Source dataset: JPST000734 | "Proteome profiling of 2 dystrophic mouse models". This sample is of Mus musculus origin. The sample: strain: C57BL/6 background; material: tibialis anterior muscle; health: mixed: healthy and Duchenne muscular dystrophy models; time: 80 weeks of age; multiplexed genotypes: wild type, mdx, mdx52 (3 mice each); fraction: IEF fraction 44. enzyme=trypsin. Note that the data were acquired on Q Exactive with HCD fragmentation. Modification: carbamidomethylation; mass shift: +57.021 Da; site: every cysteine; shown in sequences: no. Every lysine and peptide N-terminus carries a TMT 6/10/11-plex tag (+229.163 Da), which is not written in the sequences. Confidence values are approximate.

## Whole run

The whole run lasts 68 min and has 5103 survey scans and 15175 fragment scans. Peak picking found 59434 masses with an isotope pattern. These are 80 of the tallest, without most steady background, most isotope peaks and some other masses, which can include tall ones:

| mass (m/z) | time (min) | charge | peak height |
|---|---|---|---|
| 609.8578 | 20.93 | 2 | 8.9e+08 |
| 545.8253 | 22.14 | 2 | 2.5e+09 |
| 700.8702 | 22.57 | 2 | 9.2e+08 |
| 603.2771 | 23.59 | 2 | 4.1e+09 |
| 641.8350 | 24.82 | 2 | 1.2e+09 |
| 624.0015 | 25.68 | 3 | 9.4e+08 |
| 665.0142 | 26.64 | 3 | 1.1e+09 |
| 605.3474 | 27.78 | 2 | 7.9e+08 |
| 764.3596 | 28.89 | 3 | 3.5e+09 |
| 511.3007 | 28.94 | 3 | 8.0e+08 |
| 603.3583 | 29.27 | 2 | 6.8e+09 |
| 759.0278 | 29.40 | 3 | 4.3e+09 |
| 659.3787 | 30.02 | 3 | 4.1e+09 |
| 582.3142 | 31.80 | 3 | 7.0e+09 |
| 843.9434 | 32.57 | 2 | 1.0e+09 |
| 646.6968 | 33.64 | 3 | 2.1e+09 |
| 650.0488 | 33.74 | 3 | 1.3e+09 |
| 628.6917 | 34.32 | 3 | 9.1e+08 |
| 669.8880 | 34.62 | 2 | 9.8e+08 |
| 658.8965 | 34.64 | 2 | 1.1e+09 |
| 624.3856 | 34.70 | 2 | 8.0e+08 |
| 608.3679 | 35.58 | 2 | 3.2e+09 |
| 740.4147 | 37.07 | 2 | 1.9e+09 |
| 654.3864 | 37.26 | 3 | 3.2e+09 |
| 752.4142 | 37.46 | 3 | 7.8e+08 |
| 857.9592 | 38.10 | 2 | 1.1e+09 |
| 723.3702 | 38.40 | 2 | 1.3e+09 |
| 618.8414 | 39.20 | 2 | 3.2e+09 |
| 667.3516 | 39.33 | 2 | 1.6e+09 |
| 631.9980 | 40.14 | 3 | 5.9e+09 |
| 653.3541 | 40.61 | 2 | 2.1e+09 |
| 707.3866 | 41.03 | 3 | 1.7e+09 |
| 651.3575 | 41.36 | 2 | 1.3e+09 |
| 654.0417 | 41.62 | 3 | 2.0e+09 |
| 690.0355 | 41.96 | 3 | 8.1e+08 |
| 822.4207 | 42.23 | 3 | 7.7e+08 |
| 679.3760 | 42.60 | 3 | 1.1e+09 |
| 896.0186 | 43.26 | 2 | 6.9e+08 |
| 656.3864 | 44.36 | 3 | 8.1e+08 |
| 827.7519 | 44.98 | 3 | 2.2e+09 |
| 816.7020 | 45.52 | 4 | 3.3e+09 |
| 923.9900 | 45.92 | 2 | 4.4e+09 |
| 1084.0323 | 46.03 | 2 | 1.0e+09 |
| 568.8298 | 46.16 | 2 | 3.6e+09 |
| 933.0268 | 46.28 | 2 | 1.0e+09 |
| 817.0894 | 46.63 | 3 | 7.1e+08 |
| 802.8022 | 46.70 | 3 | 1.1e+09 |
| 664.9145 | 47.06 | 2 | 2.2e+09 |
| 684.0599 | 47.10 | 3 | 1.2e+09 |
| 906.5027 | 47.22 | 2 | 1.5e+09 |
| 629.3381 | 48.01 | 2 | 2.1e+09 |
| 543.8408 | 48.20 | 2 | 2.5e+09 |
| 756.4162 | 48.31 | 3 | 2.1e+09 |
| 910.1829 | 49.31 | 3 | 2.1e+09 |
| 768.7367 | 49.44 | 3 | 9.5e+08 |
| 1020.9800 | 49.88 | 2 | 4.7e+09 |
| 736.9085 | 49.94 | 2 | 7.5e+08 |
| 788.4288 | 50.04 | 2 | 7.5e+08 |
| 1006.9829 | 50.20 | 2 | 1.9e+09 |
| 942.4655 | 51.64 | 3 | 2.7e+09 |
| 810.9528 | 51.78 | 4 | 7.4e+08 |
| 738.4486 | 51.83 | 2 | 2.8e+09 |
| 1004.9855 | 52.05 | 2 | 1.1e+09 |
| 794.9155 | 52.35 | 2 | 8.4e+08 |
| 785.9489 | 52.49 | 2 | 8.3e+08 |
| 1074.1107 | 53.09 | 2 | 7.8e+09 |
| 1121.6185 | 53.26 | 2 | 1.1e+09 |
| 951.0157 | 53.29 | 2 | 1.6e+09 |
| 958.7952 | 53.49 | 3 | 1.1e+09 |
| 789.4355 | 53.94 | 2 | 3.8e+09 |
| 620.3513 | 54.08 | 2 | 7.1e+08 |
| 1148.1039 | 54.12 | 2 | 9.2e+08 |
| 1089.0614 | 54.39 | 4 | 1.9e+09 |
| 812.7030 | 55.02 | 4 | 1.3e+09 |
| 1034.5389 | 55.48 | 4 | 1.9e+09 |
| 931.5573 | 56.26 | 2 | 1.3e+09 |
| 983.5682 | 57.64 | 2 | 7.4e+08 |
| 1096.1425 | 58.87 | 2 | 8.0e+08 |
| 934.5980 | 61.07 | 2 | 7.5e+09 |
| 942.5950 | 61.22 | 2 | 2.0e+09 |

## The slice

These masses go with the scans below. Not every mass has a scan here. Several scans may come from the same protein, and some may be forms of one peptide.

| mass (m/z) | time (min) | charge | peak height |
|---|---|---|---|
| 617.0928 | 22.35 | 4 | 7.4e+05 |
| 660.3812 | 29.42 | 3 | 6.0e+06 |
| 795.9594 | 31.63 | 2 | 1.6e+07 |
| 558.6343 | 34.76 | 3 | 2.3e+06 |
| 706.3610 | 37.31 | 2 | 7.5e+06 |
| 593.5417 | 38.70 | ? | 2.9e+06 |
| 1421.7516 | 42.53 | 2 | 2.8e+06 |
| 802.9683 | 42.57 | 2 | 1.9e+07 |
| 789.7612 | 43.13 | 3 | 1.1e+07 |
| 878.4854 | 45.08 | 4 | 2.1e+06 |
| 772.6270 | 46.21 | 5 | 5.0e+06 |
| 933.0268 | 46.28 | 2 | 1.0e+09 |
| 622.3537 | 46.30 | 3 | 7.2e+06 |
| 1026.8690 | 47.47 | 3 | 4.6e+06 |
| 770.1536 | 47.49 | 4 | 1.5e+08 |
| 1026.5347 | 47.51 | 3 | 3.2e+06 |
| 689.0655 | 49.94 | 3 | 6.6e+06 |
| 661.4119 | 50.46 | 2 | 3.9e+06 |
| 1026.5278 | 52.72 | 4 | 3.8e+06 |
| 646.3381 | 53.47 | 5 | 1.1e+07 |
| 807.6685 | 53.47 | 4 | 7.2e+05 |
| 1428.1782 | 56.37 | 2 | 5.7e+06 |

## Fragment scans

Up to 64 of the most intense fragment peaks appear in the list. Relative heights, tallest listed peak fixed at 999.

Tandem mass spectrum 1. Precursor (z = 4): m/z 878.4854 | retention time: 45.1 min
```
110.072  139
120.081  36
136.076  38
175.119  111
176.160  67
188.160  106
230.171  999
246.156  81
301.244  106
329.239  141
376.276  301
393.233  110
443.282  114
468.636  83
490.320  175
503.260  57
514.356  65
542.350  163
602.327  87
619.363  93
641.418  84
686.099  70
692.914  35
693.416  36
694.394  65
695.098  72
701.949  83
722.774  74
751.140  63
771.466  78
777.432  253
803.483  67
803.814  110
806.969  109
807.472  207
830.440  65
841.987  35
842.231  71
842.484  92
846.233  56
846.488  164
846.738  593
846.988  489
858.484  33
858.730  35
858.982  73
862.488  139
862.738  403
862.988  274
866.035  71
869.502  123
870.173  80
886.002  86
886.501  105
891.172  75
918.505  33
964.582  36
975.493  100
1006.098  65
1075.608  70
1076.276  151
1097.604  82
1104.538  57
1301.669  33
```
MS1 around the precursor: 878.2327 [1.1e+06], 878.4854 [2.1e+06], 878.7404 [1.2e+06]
Sequence: VNVVEQEKIDKLM[Oxidation]IEM[Oxidation]DGTENK
Certainty: confident
From: Alpha-enolase (Eno1, P17182)
Peak annotations: 376.276 [y1+], 490.320 [y2+], 619.363 [y3+], 777.432 [y5+], 329.239 [b1+], 443.282 [b2+], 542.350 [b3+], 641.418 [b4+], 692.914 [b8++], 806.969 [b10++], 695.098 [b12+++], 975.493 [y7-CH4SO+], 1104.538 [y8-CH4SO+], 301.244 [a1+], 514.356 [a3+], 862.488 [parent-CH4SO++++], 230.171 [cleaved tag], 693.416 [b8++ 13C], 807.472 [b10++ 13C], 862.738 [parent-CH4SO++++ 13C], 862.988 [parent-CH4SO++++ 13C2]

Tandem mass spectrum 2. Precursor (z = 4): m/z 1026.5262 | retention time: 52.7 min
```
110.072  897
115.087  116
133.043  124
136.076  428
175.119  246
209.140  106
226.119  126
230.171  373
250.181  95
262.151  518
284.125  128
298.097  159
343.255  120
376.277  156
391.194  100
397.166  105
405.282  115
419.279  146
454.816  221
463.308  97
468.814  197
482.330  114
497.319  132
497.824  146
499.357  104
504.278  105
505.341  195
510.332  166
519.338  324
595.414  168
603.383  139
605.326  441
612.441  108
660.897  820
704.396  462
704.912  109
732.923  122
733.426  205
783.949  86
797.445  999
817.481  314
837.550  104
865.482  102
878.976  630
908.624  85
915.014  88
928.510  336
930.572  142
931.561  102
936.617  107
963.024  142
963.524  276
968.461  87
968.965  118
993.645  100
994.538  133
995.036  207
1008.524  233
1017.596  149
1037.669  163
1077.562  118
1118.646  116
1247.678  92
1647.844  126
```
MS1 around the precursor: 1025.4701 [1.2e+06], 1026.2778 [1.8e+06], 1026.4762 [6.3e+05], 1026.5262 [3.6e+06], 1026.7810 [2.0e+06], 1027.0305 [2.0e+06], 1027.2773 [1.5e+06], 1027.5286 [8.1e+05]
Sequence: LRIPQVTPADSGEYVCHVSN[Deamidated]GAGSQETSLIVTIESR isolated at M+2
Certainty: fairly confident
From: Basement membrane-specific heparan sulfate proteoglycan core protein (Hspg2, E9PZ16)
Peak annotations: 175.119 [y1+], 262.151 [y2+], 391.194 [y3+], 504.278 [y4+], 605.326 [y5+], 704.396 [y6+], 817.481 [y7+], 930.572 [y8+], 1017.596 [y9+], 1118.646 [y10+], 1247.678 [y11+], 1647.844 [y16+], 343.255 [b1+], 499.357 [b2+], 250.181 [b2++], 612.441 [b3+], 837.550 [b5+], 419.279 [b5++], 936.617 [b6+], 468.814 [b6++], 1037.669 [b7+], 519.338 [b7++], 603.383 [b9++], 660.897 [b10++], 732.923 [b12++], 797.445 [b13++], 878.976 [b14++], 928.510 [b15++], 1008.524 [b16++], 482.330 [b2-NH3+], 595.414 [b3-NH3+], 510.332 [b7-H2O++], 908.624 [a6+], 226.119 [internal PQ], 284.125 [internal PAD], 298.097 [internal CH], 397.166 [internal VCH], 110.072 [Imm-H], 133.043 [Imm-C(cam)], 136.076 [Imm-Y], 230.171 [cleaved tag], 733.426 [b12++ 13C]

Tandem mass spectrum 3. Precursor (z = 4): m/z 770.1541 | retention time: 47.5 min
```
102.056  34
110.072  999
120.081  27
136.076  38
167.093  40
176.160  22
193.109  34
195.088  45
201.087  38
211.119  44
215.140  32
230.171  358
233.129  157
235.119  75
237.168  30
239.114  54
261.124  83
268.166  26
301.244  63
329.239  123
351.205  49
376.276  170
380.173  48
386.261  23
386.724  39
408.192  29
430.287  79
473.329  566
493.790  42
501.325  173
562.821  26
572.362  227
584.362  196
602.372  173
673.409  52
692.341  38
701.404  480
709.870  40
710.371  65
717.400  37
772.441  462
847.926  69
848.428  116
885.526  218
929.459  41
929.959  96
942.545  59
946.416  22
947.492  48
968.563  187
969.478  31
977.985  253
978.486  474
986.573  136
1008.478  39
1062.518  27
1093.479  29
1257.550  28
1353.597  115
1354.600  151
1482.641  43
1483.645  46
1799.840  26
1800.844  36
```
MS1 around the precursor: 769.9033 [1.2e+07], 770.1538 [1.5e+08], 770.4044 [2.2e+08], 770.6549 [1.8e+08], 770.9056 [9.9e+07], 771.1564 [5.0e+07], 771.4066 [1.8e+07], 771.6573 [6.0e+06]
Sequence: VTAAEALTHPYFESLRDTEDEPK
Certainty: confident
From: Mitogen-activated protein kinase 12 (Mapk12, O08911)
Peak annotations: 376.276 [y1+], 473.329 [y2+], 237.168 [y2++], 602.372 [y3+], 717.400 [y4+], 947.492 [y6+], 1062.518 [y7+], 709.870 [y10++], 847.926 [y12++], 929.459 [y13++], 977.985 [y14++], 329.239 [b1+], 430.287 [b2+], 501.325 [b3+], 572.362 [b4+], 701.404 [b5+], 772.441 [b6+], 885.526 [b7+], 986.573 [b8+], 584.362 [y3-H2O+], 969.478 [y14-NH3++], 968.563 [b8-H2O+], 301.244 [a1+], 673.409 [a5+], 201.087 [internal AE], 211.119 [internal TH-CO], 215.140 [internal LT], 233.129 [internal PY-CO], 235.119 [internal HP], 239.114 [internal TH], 261.124 [internal PY], 408.192 [internal PYF], 102.056 [Imm-E], 110.072 [Imm-H], 120.081 [Imm-F], 136.076 [Imm-Y], 230.171 [cleaved tag], 710.371 [y10++ 13C], 848.428 [y12++ 13C], 978.486 [y14++ 13C]

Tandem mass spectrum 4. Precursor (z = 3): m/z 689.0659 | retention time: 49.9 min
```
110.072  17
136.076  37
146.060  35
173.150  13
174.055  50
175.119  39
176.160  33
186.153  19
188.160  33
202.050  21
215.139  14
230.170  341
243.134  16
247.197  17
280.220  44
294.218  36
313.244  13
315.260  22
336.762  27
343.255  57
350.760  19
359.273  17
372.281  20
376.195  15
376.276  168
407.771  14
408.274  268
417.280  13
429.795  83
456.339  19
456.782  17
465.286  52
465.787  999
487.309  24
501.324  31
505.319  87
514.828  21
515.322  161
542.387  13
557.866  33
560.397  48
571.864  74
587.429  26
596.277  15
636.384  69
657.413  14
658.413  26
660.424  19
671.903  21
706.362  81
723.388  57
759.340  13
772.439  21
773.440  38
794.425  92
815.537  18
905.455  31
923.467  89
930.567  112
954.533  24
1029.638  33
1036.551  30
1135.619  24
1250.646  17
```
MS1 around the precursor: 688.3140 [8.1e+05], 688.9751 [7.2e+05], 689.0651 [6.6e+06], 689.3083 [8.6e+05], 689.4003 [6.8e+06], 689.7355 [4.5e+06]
Sequence: KLDDVIEAW[Dioxidation]EK
Certainty: fairly confident
From: Golgin subfamily A member 4 (Golga4, Q91VW5)
Peak annotations: 376.276 [y1+], 505.319 [y2+], 723.388 [y3+], 794.425 [y4+], 923.467 [y5+], 1036.551 [y6+], 1135.619 [y7+], 1250.646 [y8+], 587.429 [b1+], 294.218 [b1++], 350.760 [b2++], 815.537 [b3+], 408.274 [b3++], 930.567 [b4+], 465.787 [b4++], 1029.638 [b5+], 515.322 [b5++], 571.864 [b6++], 636.384 [b7++], 671.903 [b8++], 487.309 [y2-H2O+], 706.362 [y3-NH3+], 905.455 [y5-H2O+], 456.782 [b4-H2O++], 215.139 [internal IE-CO], 243.134 [internal IE], 230.170 [cleaved tag]

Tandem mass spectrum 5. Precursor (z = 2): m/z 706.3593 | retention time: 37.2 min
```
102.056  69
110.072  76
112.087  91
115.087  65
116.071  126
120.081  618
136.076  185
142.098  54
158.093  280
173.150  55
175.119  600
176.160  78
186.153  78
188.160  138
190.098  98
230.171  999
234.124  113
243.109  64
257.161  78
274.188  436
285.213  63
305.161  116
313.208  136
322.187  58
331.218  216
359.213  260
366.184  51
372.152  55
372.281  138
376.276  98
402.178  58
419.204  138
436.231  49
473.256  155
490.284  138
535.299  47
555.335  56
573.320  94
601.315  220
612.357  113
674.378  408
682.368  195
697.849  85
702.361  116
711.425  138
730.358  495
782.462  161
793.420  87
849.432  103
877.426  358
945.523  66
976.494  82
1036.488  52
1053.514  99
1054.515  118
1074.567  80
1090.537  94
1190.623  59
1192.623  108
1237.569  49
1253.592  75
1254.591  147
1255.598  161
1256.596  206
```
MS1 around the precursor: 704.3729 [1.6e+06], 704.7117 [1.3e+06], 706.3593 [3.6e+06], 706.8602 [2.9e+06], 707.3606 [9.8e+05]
Sequence: ENQEFVNFR
Certainty: fairly confident
From: Protein NipSnap homolog 2 (Nipsnap2, O55126)
Peak annotations: 175.119 [y1+], 322.187 [y2+], 436.231 [y3+], 535.299 [y4+], 682.368 [y5+], 1053.514 [y8+], 359.213 [b1+], 473.256 [b2+], 601.315 [b3+], 730.358 [b4+], 877.426 [b5+], 976.494 [b6+], 1090.537 [b7+], 158.093 [y1-NH3+], 305.161 [y2-NH3+], 419.204 [y3-NH3+], 1036.488 [y8-NH3+], 331.218 [a1+], 573.320 [a3+], 702.361 [a4+], 849.432 [a5+], 697.849 [parent-NH3++], 243.109 [internal NQ], 372.152 [internal NQE], 102.056 [Imm-E], 112.087 [Imm-R-NH3], 120.081 [Imm-F], 230.171 [cleaved tag], 1054.515 [y8+ 13C]

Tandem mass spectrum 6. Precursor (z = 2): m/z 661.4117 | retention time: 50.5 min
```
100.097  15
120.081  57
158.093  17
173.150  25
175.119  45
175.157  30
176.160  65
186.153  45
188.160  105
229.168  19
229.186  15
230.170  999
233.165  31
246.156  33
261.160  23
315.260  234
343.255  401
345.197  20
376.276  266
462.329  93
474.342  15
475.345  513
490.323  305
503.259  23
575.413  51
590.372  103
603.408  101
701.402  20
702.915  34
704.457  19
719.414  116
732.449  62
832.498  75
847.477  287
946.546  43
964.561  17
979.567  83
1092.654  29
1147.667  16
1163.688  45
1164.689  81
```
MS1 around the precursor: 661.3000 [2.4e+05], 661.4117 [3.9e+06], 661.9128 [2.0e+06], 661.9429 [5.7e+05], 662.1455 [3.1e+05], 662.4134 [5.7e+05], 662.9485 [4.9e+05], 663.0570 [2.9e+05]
Sequence: LFIEDVK
Certainty: confident
From: Interferon-induced very large GTPase 1 (Gvin1, Q80SU7)
Peak annotations: 376.276 [y1+], 475.345 [y2+], 590.372 [y3+], 719.414 [y4+], 832.498 [y5+], 979.567 [y6+], 343.255 [b1+], 490.323 [b2+], 603.408 [b3+], 732.449 [b4+], 847.477 [b5+], 946.546 [b6+], 701.402 [y4-H2O+], 315.260 [a1+], 462.329 [a2+], 575.413 [a3+], 704.457 [a4+], 233.165 [internal FI-CO], 261.160 [internal FI], 120.081 [Imm-F], 230.170 [cleaved tag]

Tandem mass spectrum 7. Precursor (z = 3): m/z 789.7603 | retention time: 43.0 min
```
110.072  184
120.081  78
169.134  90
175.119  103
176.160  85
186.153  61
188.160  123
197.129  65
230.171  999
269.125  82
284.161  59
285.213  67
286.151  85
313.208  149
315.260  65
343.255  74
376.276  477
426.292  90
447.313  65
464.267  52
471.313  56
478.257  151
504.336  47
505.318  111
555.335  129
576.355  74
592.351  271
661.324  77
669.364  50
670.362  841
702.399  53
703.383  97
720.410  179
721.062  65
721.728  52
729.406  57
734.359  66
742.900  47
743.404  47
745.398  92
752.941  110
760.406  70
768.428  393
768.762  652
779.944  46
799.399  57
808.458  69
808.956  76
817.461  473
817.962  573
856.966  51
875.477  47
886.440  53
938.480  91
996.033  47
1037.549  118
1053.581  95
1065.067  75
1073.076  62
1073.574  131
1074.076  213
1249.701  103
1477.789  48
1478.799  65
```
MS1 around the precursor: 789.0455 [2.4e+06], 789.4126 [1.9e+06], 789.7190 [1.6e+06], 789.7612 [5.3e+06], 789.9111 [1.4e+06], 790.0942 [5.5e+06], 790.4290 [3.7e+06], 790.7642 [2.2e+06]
Sequence: M[Oxidation]LEDERVPVSFVQSEK
Certainty: confident
From: Leiomodin-3 (Lmod3, E9QA62)
Peak annotations: 376.276 [y1+], 505.318 [y2+], 592.351 [y3+], 720.410 [y4+], 1053.581 [y7+], 1249.701 [y9+], 752.941 [y11++], 817.461 [y12++], 996.033 [y15++], 734.359 [b4+], 702.399 [y4-H2O+], 703.383 [y4-NH3+], 808.458 [y12-H2O++], 426.292 [b2-CH4SO+], 555.335 [b3-CH4SO+], 670.362 [b4-CH4SO+], 799.399 [b5-CH4SO+], 768.428 [parent-CH4SO+++], 284.161 [internal PVS], 120.081 [Imm-F], 230.171 [cleaved tag], 768.762 [parent-CH4SO+++ 13C], 808.956 [y12-H2O++ 13C], 817.962 [y12++ 13C]

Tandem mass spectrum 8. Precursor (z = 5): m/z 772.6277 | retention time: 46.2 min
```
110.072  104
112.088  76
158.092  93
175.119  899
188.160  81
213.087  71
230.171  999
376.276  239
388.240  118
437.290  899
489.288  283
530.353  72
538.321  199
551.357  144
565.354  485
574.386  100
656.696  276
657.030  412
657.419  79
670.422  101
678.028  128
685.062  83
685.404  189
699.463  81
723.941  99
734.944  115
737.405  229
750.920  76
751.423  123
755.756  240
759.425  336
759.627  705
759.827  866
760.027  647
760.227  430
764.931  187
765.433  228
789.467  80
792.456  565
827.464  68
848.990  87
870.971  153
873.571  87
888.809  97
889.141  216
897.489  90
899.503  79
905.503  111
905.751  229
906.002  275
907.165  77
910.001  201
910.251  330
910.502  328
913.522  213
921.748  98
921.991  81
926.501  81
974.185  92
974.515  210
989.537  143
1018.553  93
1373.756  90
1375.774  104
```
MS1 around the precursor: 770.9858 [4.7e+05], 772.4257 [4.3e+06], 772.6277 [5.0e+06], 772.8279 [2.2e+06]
Sequence: GTTPVSKPLEDIEARPDM[Oxidation]QLESDLKLDR isolated at M+2
Certainty: fairly confident
Not ruled out: GTTPVSKPLEDIEARP[Oxidation]DMQLESDLKLDR isolated at M+2 [doubtful]
From: Supervillin (Svil, Q8K4L3)
Peak annotations (best match): 175.119 [y1+], 873.571 [y5+], 437.290 [y5++], 538.321 [y7++], 678.028 [y15+++], 388.240 [b2+], 489.288 [b3+], 685.404 [b5+], 565.354 [b7++], 670.422 [b9++], 734.944 [b10++], 792.456 [b11++], 913.522 [b13++], 685.062 [b15+++], 755.756 [b17+++], 158.092 [y1-NH3+], 759.425 [parent-CH4SO^5], 699.463 [internal DLKL], 112.088 [Imm-R-NH3], 230.171 [cleaved tag], 759.627 [parent-CH4SO^5 13C], 759.827 [parent-CH4SO^5 13C2], 760.027 [parent-CH4SO^5 13C3]

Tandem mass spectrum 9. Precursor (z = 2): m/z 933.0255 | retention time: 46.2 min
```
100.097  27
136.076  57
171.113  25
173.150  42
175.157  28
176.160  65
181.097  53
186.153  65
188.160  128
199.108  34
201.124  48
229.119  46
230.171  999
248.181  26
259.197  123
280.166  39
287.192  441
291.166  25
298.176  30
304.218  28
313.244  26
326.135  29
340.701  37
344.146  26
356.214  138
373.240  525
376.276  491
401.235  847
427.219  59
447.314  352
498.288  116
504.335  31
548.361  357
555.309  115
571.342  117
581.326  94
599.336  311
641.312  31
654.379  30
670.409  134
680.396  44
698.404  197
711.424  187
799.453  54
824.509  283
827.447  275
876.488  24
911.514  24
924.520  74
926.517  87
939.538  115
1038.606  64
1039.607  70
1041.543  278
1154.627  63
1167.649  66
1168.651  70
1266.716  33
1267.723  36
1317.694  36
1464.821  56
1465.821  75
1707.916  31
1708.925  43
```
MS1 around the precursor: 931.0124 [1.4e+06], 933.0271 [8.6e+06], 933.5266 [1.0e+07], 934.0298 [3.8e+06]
Sequence: GNPTVEVDLYTAK
Certainty: confident
From: Alpha-enolase (Eno1, P17182) (or a close relative)
Peak annotations: 376.276 [y1+], 447.314 [y2+], 548.361 [y3+], 711.424 [y4+], 824.509 [y5+], 939.538 [y6+], 1038.606 [y7+], 1167.649 [y8+], 1266.716 [y9+], 1464.821 [y11+], 287.192 [b1+], 401.235 [b2+], 498.288 [b3+], 599.336 [b4+], 698.404 [b5+], 827.447 [b6+], 926.517 [b7+], 1041.543 [b8+], 1154.627 [b9+], 1317.694 [b10+], 581.326 [b4-H2O+], 680.396 [b5-H2O+], 259.197 [a1+], 373.240 [a2+], 571.342 [a4+], 670.409 [a5+], 799.453 [a6+], 924.520 [parent-NH3++], 171.113 [internal PT-CO], 181.097 [internal PT-H2O], 199.108 [internal PT], 201.124 [internal TV], 229.119 [internal VE], 280.166 [internal PTV-H2O], 298.176 [internal PTV], 326.135 [internal EVD-H2O], 344.146 [internal EVD], 427.219 [internal PTVE], 641.312 [internal PTVEVD], 136.076 [Imm-Y], 230.171 [cleaved tag], 1039.607 [y7+ 13C], 1168.651 [y8+ 13C], 1267.723 [y9+ 13C], 1465.821 [y11+ 13C]

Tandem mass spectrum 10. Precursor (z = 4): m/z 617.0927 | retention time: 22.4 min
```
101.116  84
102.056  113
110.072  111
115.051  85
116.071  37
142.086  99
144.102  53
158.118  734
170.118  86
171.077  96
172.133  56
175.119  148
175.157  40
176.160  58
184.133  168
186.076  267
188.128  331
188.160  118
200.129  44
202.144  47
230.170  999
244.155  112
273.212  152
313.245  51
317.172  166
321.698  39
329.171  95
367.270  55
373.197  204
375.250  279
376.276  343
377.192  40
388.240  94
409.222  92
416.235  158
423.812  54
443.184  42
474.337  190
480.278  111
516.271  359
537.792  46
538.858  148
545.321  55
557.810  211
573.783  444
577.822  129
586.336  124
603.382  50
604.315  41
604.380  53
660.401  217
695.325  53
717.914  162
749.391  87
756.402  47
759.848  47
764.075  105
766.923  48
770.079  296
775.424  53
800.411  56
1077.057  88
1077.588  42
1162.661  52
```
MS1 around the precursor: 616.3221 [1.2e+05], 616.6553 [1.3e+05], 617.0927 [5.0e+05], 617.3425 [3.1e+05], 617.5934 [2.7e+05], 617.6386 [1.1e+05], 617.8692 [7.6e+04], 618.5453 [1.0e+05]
Sequence: GETSGRVDDNEETIKK
Certainty: confident
From: Adenylate kinase isoenzyme 1 (Ak1, Q9R0Y5)
Peak annotations: 376.276 [y1+], 367.270 [y2++], 423.812 [y3++], 474.337 [y4++], 538.858 [y5++], 603.382 [y6++], 660.401 [y7++], 717.914 [y8++], 775.424 [y9++], 416.235 [b2+], 604.315 [b4+], 409.222 [b6++], 516.271 [b8++], 573.783 [b9++], 695.325 [b11++], 759.848 [b12++], 800.411 [b6-NH3+], 388.240 [a2+], 102.056 [Imm-E], 230.170 [cleaved tag]

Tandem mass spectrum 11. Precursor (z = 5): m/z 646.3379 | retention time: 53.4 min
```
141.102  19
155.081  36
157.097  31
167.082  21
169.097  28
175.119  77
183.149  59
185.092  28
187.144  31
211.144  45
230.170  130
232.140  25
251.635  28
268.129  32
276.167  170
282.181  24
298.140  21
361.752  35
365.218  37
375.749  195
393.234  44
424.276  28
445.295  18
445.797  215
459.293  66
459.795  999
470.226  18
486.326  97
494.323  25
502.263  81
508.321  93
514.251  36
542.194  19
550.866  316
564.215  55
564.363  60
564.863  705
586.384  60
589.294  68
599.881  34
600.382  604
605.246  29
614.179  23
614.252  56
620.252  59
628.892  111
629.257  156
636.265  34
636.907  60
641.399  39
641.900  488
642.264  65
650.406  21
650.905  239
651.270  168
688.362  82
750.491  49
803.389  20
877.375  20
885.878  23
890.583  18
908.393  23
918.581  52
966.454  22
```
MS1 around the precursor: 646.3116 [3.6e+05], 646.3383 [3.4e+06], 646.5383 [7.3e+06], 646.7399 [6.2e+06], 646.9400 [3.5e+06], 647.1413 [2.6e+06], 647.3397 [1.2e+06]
Sequence: YKPAPLATLPSTLDPAEYDVSPETR + a calcium ion in place of two protons (+37.947 Da) (site open)
Certainty: fairly confident
From: NADH dehydrogenase [ubiquinone] 1 beta subcomplex subunit 4 (Ndufb4, Q9CQC7)
Peak annotations: 175.119 [y1+], 276.167 [y2+], 502.263 [y4+], 251.635 [y4++], 589.294 [y5+], 688.362 [y6+], 803.389 [y7+], 966.454 [y8+], 651.270 [y11++], 393.234 [b1+], 750.491 [b2+], 375.749 [b2++], 424.276 [b3++], 918.581 [b4+], 459.795 [b4++], 508.321 [b5++], 564.863 [b6++], 600.382 [b7++], 650.905 [b8++], 642.264 [y11-H2O++], 641.900 [b8-H2O++], 890.583 [a4+], 141.102 [internal PA-CO], 157.097 [internal PS-CO], 167.082 [internal PS-H2O], 169.097 [internal PA], 183.149 [internal PL-CO], 185.092 [internal PS], 211.144 [internal PL], 282.181 [internal APL], 514.251 [internal PSTLD], 614.179 [internal PAE[Cation:Ca]YD], 230.170 [cleaved tag]

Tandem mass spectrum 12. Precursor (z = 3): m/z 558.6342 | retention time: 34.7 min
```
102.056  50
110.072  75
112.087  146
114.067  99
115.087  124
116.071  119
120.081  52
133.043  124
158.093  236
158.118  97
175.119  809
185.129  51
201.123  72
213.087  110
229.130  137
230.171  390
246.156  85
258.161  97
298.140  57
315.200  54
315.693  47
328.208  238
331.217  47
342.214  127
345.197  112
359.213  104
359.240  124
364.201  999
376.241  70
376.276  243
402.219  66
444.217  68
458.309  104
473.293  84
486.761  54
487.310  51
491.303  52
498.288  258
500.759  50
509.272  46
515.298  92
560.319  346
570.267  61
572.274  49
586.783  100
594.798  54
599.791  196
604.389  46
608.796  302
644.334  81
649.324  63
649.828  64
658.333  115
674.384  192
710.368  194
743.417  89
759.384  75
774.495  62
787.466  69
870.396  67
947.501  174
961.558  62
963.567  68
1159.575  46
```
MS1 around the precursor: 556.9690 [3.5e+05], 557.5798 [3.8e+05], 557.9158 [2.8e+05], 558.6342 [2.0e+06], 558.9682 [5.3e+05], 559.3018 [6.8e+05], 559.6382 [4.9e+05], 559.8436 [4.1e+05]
Sequence: ERPDCLDTVLAR
Certainty: confident
From: Vacuolar protein sorting-associated protein 18 homolog (Vps18, Q8R307)
Peak annotations: 175.119 [y1+], 246.156 [y2+], 359.240 [y3+], 458.309 [y4+], 674.384 [y6+], 787.466 [y7+], 947.501 [y8+], 1159.575 [y10+], 359.213 [b1+], 258.161 [b2++], 364.201 [b4++], 444.217 [b5++], 500.759 [b6++], 608.796 [b8++], 658.333 [b9++], 158.093 [y1-NH3+], 229.130 [y2-NH3+], 342.214 [y3-NH3+], 498.288 [b2-NH3+], 710.368 [b4-NH3+], 870.396 [b5-NH3+], 599.791 [b8-H2O++], 649.324 [b9-H2O++], 331.217 [a1+], 185.129 [internal LA], 201.123 [internal TV], 213.087 [internal PD], 102.056 [Imm-E], 112.087 [Imm-R-NH3], 133.043 [Imm-C(cam)], 230.171 [cleaved tag], 649.828 [b9-H2O++ 13C]

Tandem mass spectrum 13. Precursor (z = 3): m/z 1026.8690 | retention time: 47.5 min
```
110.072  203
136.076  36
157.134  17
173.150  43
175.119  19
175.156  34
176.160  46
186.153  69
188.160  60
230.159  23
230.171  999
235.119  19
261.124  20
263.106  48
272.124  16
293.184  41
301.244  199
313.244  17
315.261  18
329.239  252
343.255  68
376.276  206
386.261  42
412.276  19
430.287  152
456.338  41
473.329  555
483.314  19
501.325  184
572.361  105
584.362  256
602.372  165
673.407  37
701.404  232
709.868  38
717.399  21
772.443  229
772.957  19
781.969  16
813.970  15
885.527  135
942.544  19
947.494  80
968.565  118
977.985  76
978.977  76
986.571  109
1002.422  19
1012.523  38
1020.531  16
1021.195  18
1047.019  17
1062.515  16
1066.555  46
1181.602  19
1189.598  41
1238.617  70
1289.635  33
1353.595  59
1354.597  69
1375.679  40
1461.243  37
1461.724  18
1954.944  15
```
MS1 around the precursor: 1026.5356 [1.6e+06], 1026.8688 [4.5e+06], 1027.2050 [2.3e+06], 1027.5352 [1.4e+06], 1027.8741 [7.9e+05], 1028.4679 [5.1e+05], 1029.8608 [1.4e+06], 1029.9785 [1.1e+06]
Sequence: VTAAEALTHPYFESLRDTEDEPK isolated at M+1
Certainty: confident
From: Mitogen-activated protein kinase 12 (Mapk12, O08911)
Peak annotations: 376.276 [y1+], 473.329 [y2+], 602.372 [y3+], 717.399 [y4+], 947.494 [y6+], 1062.515 [y7+], 709.868 [y10++], 977.985 [y14++], 329.239 [b1+], 430.287 [b2+], 501.325 [b3+], 572.361 [b4+], 701.404 [b5+], 772.443 [b6+], 885.527 [b7+], 986.571 [b8+], 1238.617 [b20++], 584.362 [y3-H2O+], 412.276 [b2-H2O+], 483.314 [b3-H2O+], 968.565 [b8-H2O+], 301.244 [a1+], 673.407 [a5+], 1020.531 [parent-H2O+++], 235.119 [internal HP], 261.124 [internal PY], 272.124 [internal AAE], 110.072 [Imm-H], 136.076 [Imm-Y], 230.171 [cleaved tag]

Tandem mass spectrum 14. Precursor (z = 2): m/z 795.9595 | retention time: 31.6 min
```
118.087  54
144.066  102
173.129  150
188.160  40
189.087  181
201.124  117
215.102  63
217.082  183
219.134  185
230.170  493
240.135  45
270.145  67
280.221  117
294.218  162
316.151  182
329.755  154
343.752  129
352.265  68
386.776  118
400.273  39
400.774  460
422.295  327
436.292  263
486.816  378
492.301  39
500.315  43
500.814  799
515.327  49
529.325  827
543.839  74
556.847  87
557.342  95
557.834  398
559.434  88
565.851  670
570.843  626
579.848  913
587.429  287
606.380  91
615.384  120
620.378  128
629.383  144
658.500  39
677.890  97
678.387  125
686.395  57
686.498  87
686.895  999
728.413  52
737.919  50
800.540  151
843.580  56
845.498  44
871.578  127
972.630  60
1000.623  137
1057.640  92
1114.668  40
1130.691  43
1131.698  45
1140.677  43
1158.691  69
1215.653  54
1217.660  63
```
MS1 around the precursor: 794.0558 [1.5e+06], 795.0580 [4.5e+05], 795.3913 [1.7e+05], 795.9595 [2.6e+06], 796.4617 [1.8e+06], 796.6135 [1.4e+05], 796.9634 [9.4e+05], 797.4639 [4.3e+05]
Sequence: KVNAEGTVDTV
Certainty: confident
From: Adenylate kinase isoenzyme 1 (Ak1, Q9R0Y5)
Peak annotations: 118.087 [y1+], 219.134 [y2+], 587.429 [b1+], 686.498 [b2+], 800.540 [b3+], 871.578 [b4+], 1000.623 [b5+], 500.814 [b5++], 1057.640 [b6+], 529.325 [b6++], 1158.691 [b7+], 579.848 [b7++], 629.383 [b8++], 686.895 [b9++], 201.124 [y2-H2O+], 316.151 [y3-H2O+], 492.301 [b5-NH3++], 1140.677 [b7-H2O+], 570.843 [b7-H2O++], 620.378 [b8-H2O++], 677.890 [b9-H2O++], 678.387 [b9-NH3++], 728.413 [b10-H2O++], 559.434 [a1+], 658.500 [a2+], 843.580 [a4+], 972.630 [a5+], 1130.691 [a7+], 189.087 [internal DT-CO], 215.102 [internal VD], 217.082 [internal DT], 230.170 [cleaved tag], 1131.698 [a7+ 13C]

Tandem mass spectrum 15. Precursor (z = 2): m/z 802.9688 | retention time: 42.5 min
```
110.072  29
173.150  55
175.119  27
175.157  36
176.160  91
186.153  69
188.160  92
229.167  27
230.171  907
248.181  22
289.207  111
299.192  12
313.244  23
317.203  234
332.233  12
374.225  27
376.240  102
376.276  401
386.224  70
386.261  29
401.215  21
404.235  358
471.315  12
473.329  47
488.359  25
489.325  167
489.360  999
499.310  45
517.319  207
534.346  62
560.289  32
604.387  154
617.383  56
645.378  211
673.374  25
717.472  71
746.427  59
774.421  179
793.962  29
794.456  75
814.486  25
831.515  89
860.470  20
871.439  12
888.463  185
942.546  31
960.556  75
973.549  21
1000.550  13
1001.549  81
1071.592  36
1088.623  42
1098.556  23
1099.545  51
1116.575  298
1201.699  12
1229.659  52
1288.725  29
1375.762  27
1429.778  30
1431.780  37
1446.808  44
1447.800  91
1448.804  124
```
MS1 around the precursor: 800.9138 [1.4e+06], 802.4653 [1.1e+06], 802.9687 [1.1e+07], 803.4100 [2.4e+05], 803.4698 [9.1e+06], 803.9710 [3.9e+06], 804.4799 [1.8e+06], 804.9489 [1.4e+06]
Sequence: SSLQENLDLK
Certainty: confident
From: Supervillin (Svil, Q8K4L3)
Peak annotations: 376.276 [y1+], 489.360 [y2+], 604.387 [y3+], 717.472 [y4+], 831.515 [y5+], 960.556 [y6+], 1088.623 [y7+], 1201.699 [y8+], 1288.725 [y9+], 317.203 [b1+], 404.235 [b2+], 517.319 [b3+], 645.378 [b4+], 774.421 [b5+], 888.463 [b6+], 1001.549 [b7+], 1116.575 [b8+], 1229.659 [b9+], 814.486 [y5-NH3+], 942.546 [y6-H2O+], 1071.592 [y7-NH3+], 386.224 [b2-H2O+], 499.310 [b3-H2O+], 871.439 [b6-NH3+], 1098.556 [b8-H2O+], 1099.545 [b8-NH3+], 289.207 [a1+], 376.240 [a2+], 489.325 [a3+], 617.383 [a4+], 746.427 [a5+], 860.470 [a6+], 973.549 [a7+], 793.962 [parent-H2O++], 794.456 [parent-NH3++], 230.171 [cleaved tag]

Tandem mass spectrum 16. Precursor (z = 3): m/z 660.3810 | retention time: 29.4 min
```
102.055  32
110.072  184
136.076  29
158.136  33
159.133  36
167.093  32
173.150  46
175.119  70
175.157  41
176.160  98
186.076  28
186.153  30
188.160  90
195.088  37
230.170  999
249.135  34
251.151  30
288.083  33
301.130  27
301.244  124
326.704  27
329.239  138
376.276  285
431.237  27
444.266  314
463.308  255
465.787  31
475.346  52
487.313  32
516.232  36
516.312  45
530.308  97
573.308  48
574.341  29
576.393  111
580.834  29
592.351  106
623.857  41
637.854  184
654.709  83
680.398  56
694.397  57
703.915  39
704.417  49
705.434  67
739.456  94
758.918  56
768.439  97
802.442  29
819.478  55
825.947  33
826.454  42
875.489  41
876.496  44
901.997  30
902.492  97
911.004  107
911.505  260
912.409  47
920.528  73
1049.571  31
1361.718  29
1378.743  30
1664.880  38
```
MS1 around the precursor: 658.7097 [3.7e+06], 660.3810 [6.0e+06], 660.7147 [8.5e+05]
Sequence: VDEKETNLESK
Certainty: confident
From: Smoothelin-like protein 1 (Smtnl1, Q99LM3)
Peak annotations: 376.276 [y1+], 463.308 [y2+], 592.351 [y3+], 705.434 [y4+], 819.478 [y5+], 920.528 [y6+], 1049.571 [y7+], 703.915 [y8++], 768.439 [y9++], 825.947 [y10++], 329.239 [b1+], 444.266 [b2+], 573.308 [b3+], 465.787 [b4++], 530.308 [b5++], 580.834 [b6++], 637.854 [b7++], 694.397 [b8++], 758.918 [b9++], 574.341 [y3-H2O+], 301.244 [a1+], 654.709 [parent-NH3+++], 102.055 [Imm-E], 230.170 [cleaved tag], 704.417 [y8++ 13C], 826.454 [y10++ 13C]

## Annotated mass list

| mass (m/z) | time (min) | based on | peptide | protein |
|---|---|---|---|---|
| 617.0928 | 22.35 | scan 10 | GETSGRVDDNEETIKK | Ak1 |
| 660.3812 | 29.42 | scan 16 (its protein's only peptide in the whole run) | VDEKETNLESK | Smtnl1 (rests on one peptide) |
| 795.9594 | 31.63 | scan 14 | KVNAEGTVDTV | Ak1 |
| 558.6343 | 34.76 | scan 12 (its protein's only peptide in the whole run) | ERPDCLDTVLAR | Vps18 (rests on one peptide) |
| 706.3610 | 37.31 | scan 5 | ENQEFVNFR | Nipsnap2 |
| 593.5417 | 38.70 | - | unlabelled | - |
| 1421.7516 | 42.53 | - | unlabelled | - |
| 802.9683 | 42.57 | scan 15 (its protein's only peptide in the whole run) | SSLQENLDLK | Svil (rests on one peptide) |
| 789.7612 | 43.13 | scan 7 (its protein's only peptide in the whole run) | M[Oxidation]LEDERVPVSFVQSEK | Lmod3 (rests on one peptide) |
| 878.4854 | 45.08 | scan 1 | VNVVEQEKIDKLM[Oxidation]IEM[Oxidation]DGTENK | Eno1 |
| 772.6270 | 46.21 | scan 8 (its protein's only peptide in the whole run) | GTTPVSKPLEDIEARPDM[Oxidation]QLESDLKLDR isolated at M+2 (site uncertain) | Svil (rests on one peptide) |
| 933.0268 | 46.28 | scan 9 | GNPTVEVDLYTAK | Eno1 (or a close relative) |
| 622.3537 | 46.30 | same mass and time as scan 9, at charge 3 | GNPTVEVDLYTAK | Eno1 (or a close relative) |
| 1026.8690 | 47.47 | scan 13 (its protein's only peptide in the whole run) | VTAAEALTHPYFESLRDTEDEPK isolated at M+1 | Mapk12 (rests on one peptide) |
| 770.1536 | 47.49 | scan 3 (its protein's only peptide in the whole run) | VTAAEALTHPYFESLRDTEDEPK | Mapk12 (rests on one peptide) |
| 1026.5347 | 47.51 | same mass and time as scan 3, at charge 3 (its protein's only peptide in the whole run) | VTAAEALTHPYFESLRDTEDEPK | Mapk12 (rests on one peptide) |
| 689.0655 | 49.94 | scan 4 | KLDDVIEAW[Dioxidation]EK | Golga4 |
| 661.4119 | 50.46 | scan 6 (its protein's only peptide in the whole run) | LFIEDVK | Gvin1 (rests on one peptide) |
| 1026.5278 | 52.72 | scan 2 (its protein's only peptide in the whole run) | LRIPQVTPADSGEYVCHVSN[Deamidated]GAGSQETSLIVTIESR isolated at M+2 | Hspg2 (rests on one peptide) |
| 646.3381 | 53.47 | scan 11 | YKPAPLATLPSTLDPAEYDVSPETR and a calcium ion in place of two protons (+37.947 Da), position not fixed by the fragments | Ndufb4 |
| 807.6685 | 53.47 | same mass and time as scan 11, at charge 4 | YKPAPLATLPSTLDPAEYDVSPETR and a calcium ion in place of two protons (+37.947 Da), position not fixed by the fragments | Ndufb4 |
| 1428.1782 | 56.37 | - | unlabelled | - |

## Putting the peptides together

- Scans 1 and 9: 2 peptides of Alpha-enolase (Eno1, P17182). These scans cover residues 16-28 and 82-103 of its 434 residues. 1 of the peptides could also come from a close relative.
- Scans 8 and 15: 2 peptides of Supervillin (Svil, Q8K4L3). These scans cover residues 983-992 and 1198-1225 of its 2170 residues.
- Scans 10 and 14: 2 peptides of Adenylate kinase isoenzyme 1 (Ak1, Q9R0Y5). These scans cover residues 133-148 and 172-182 of its 194 residues.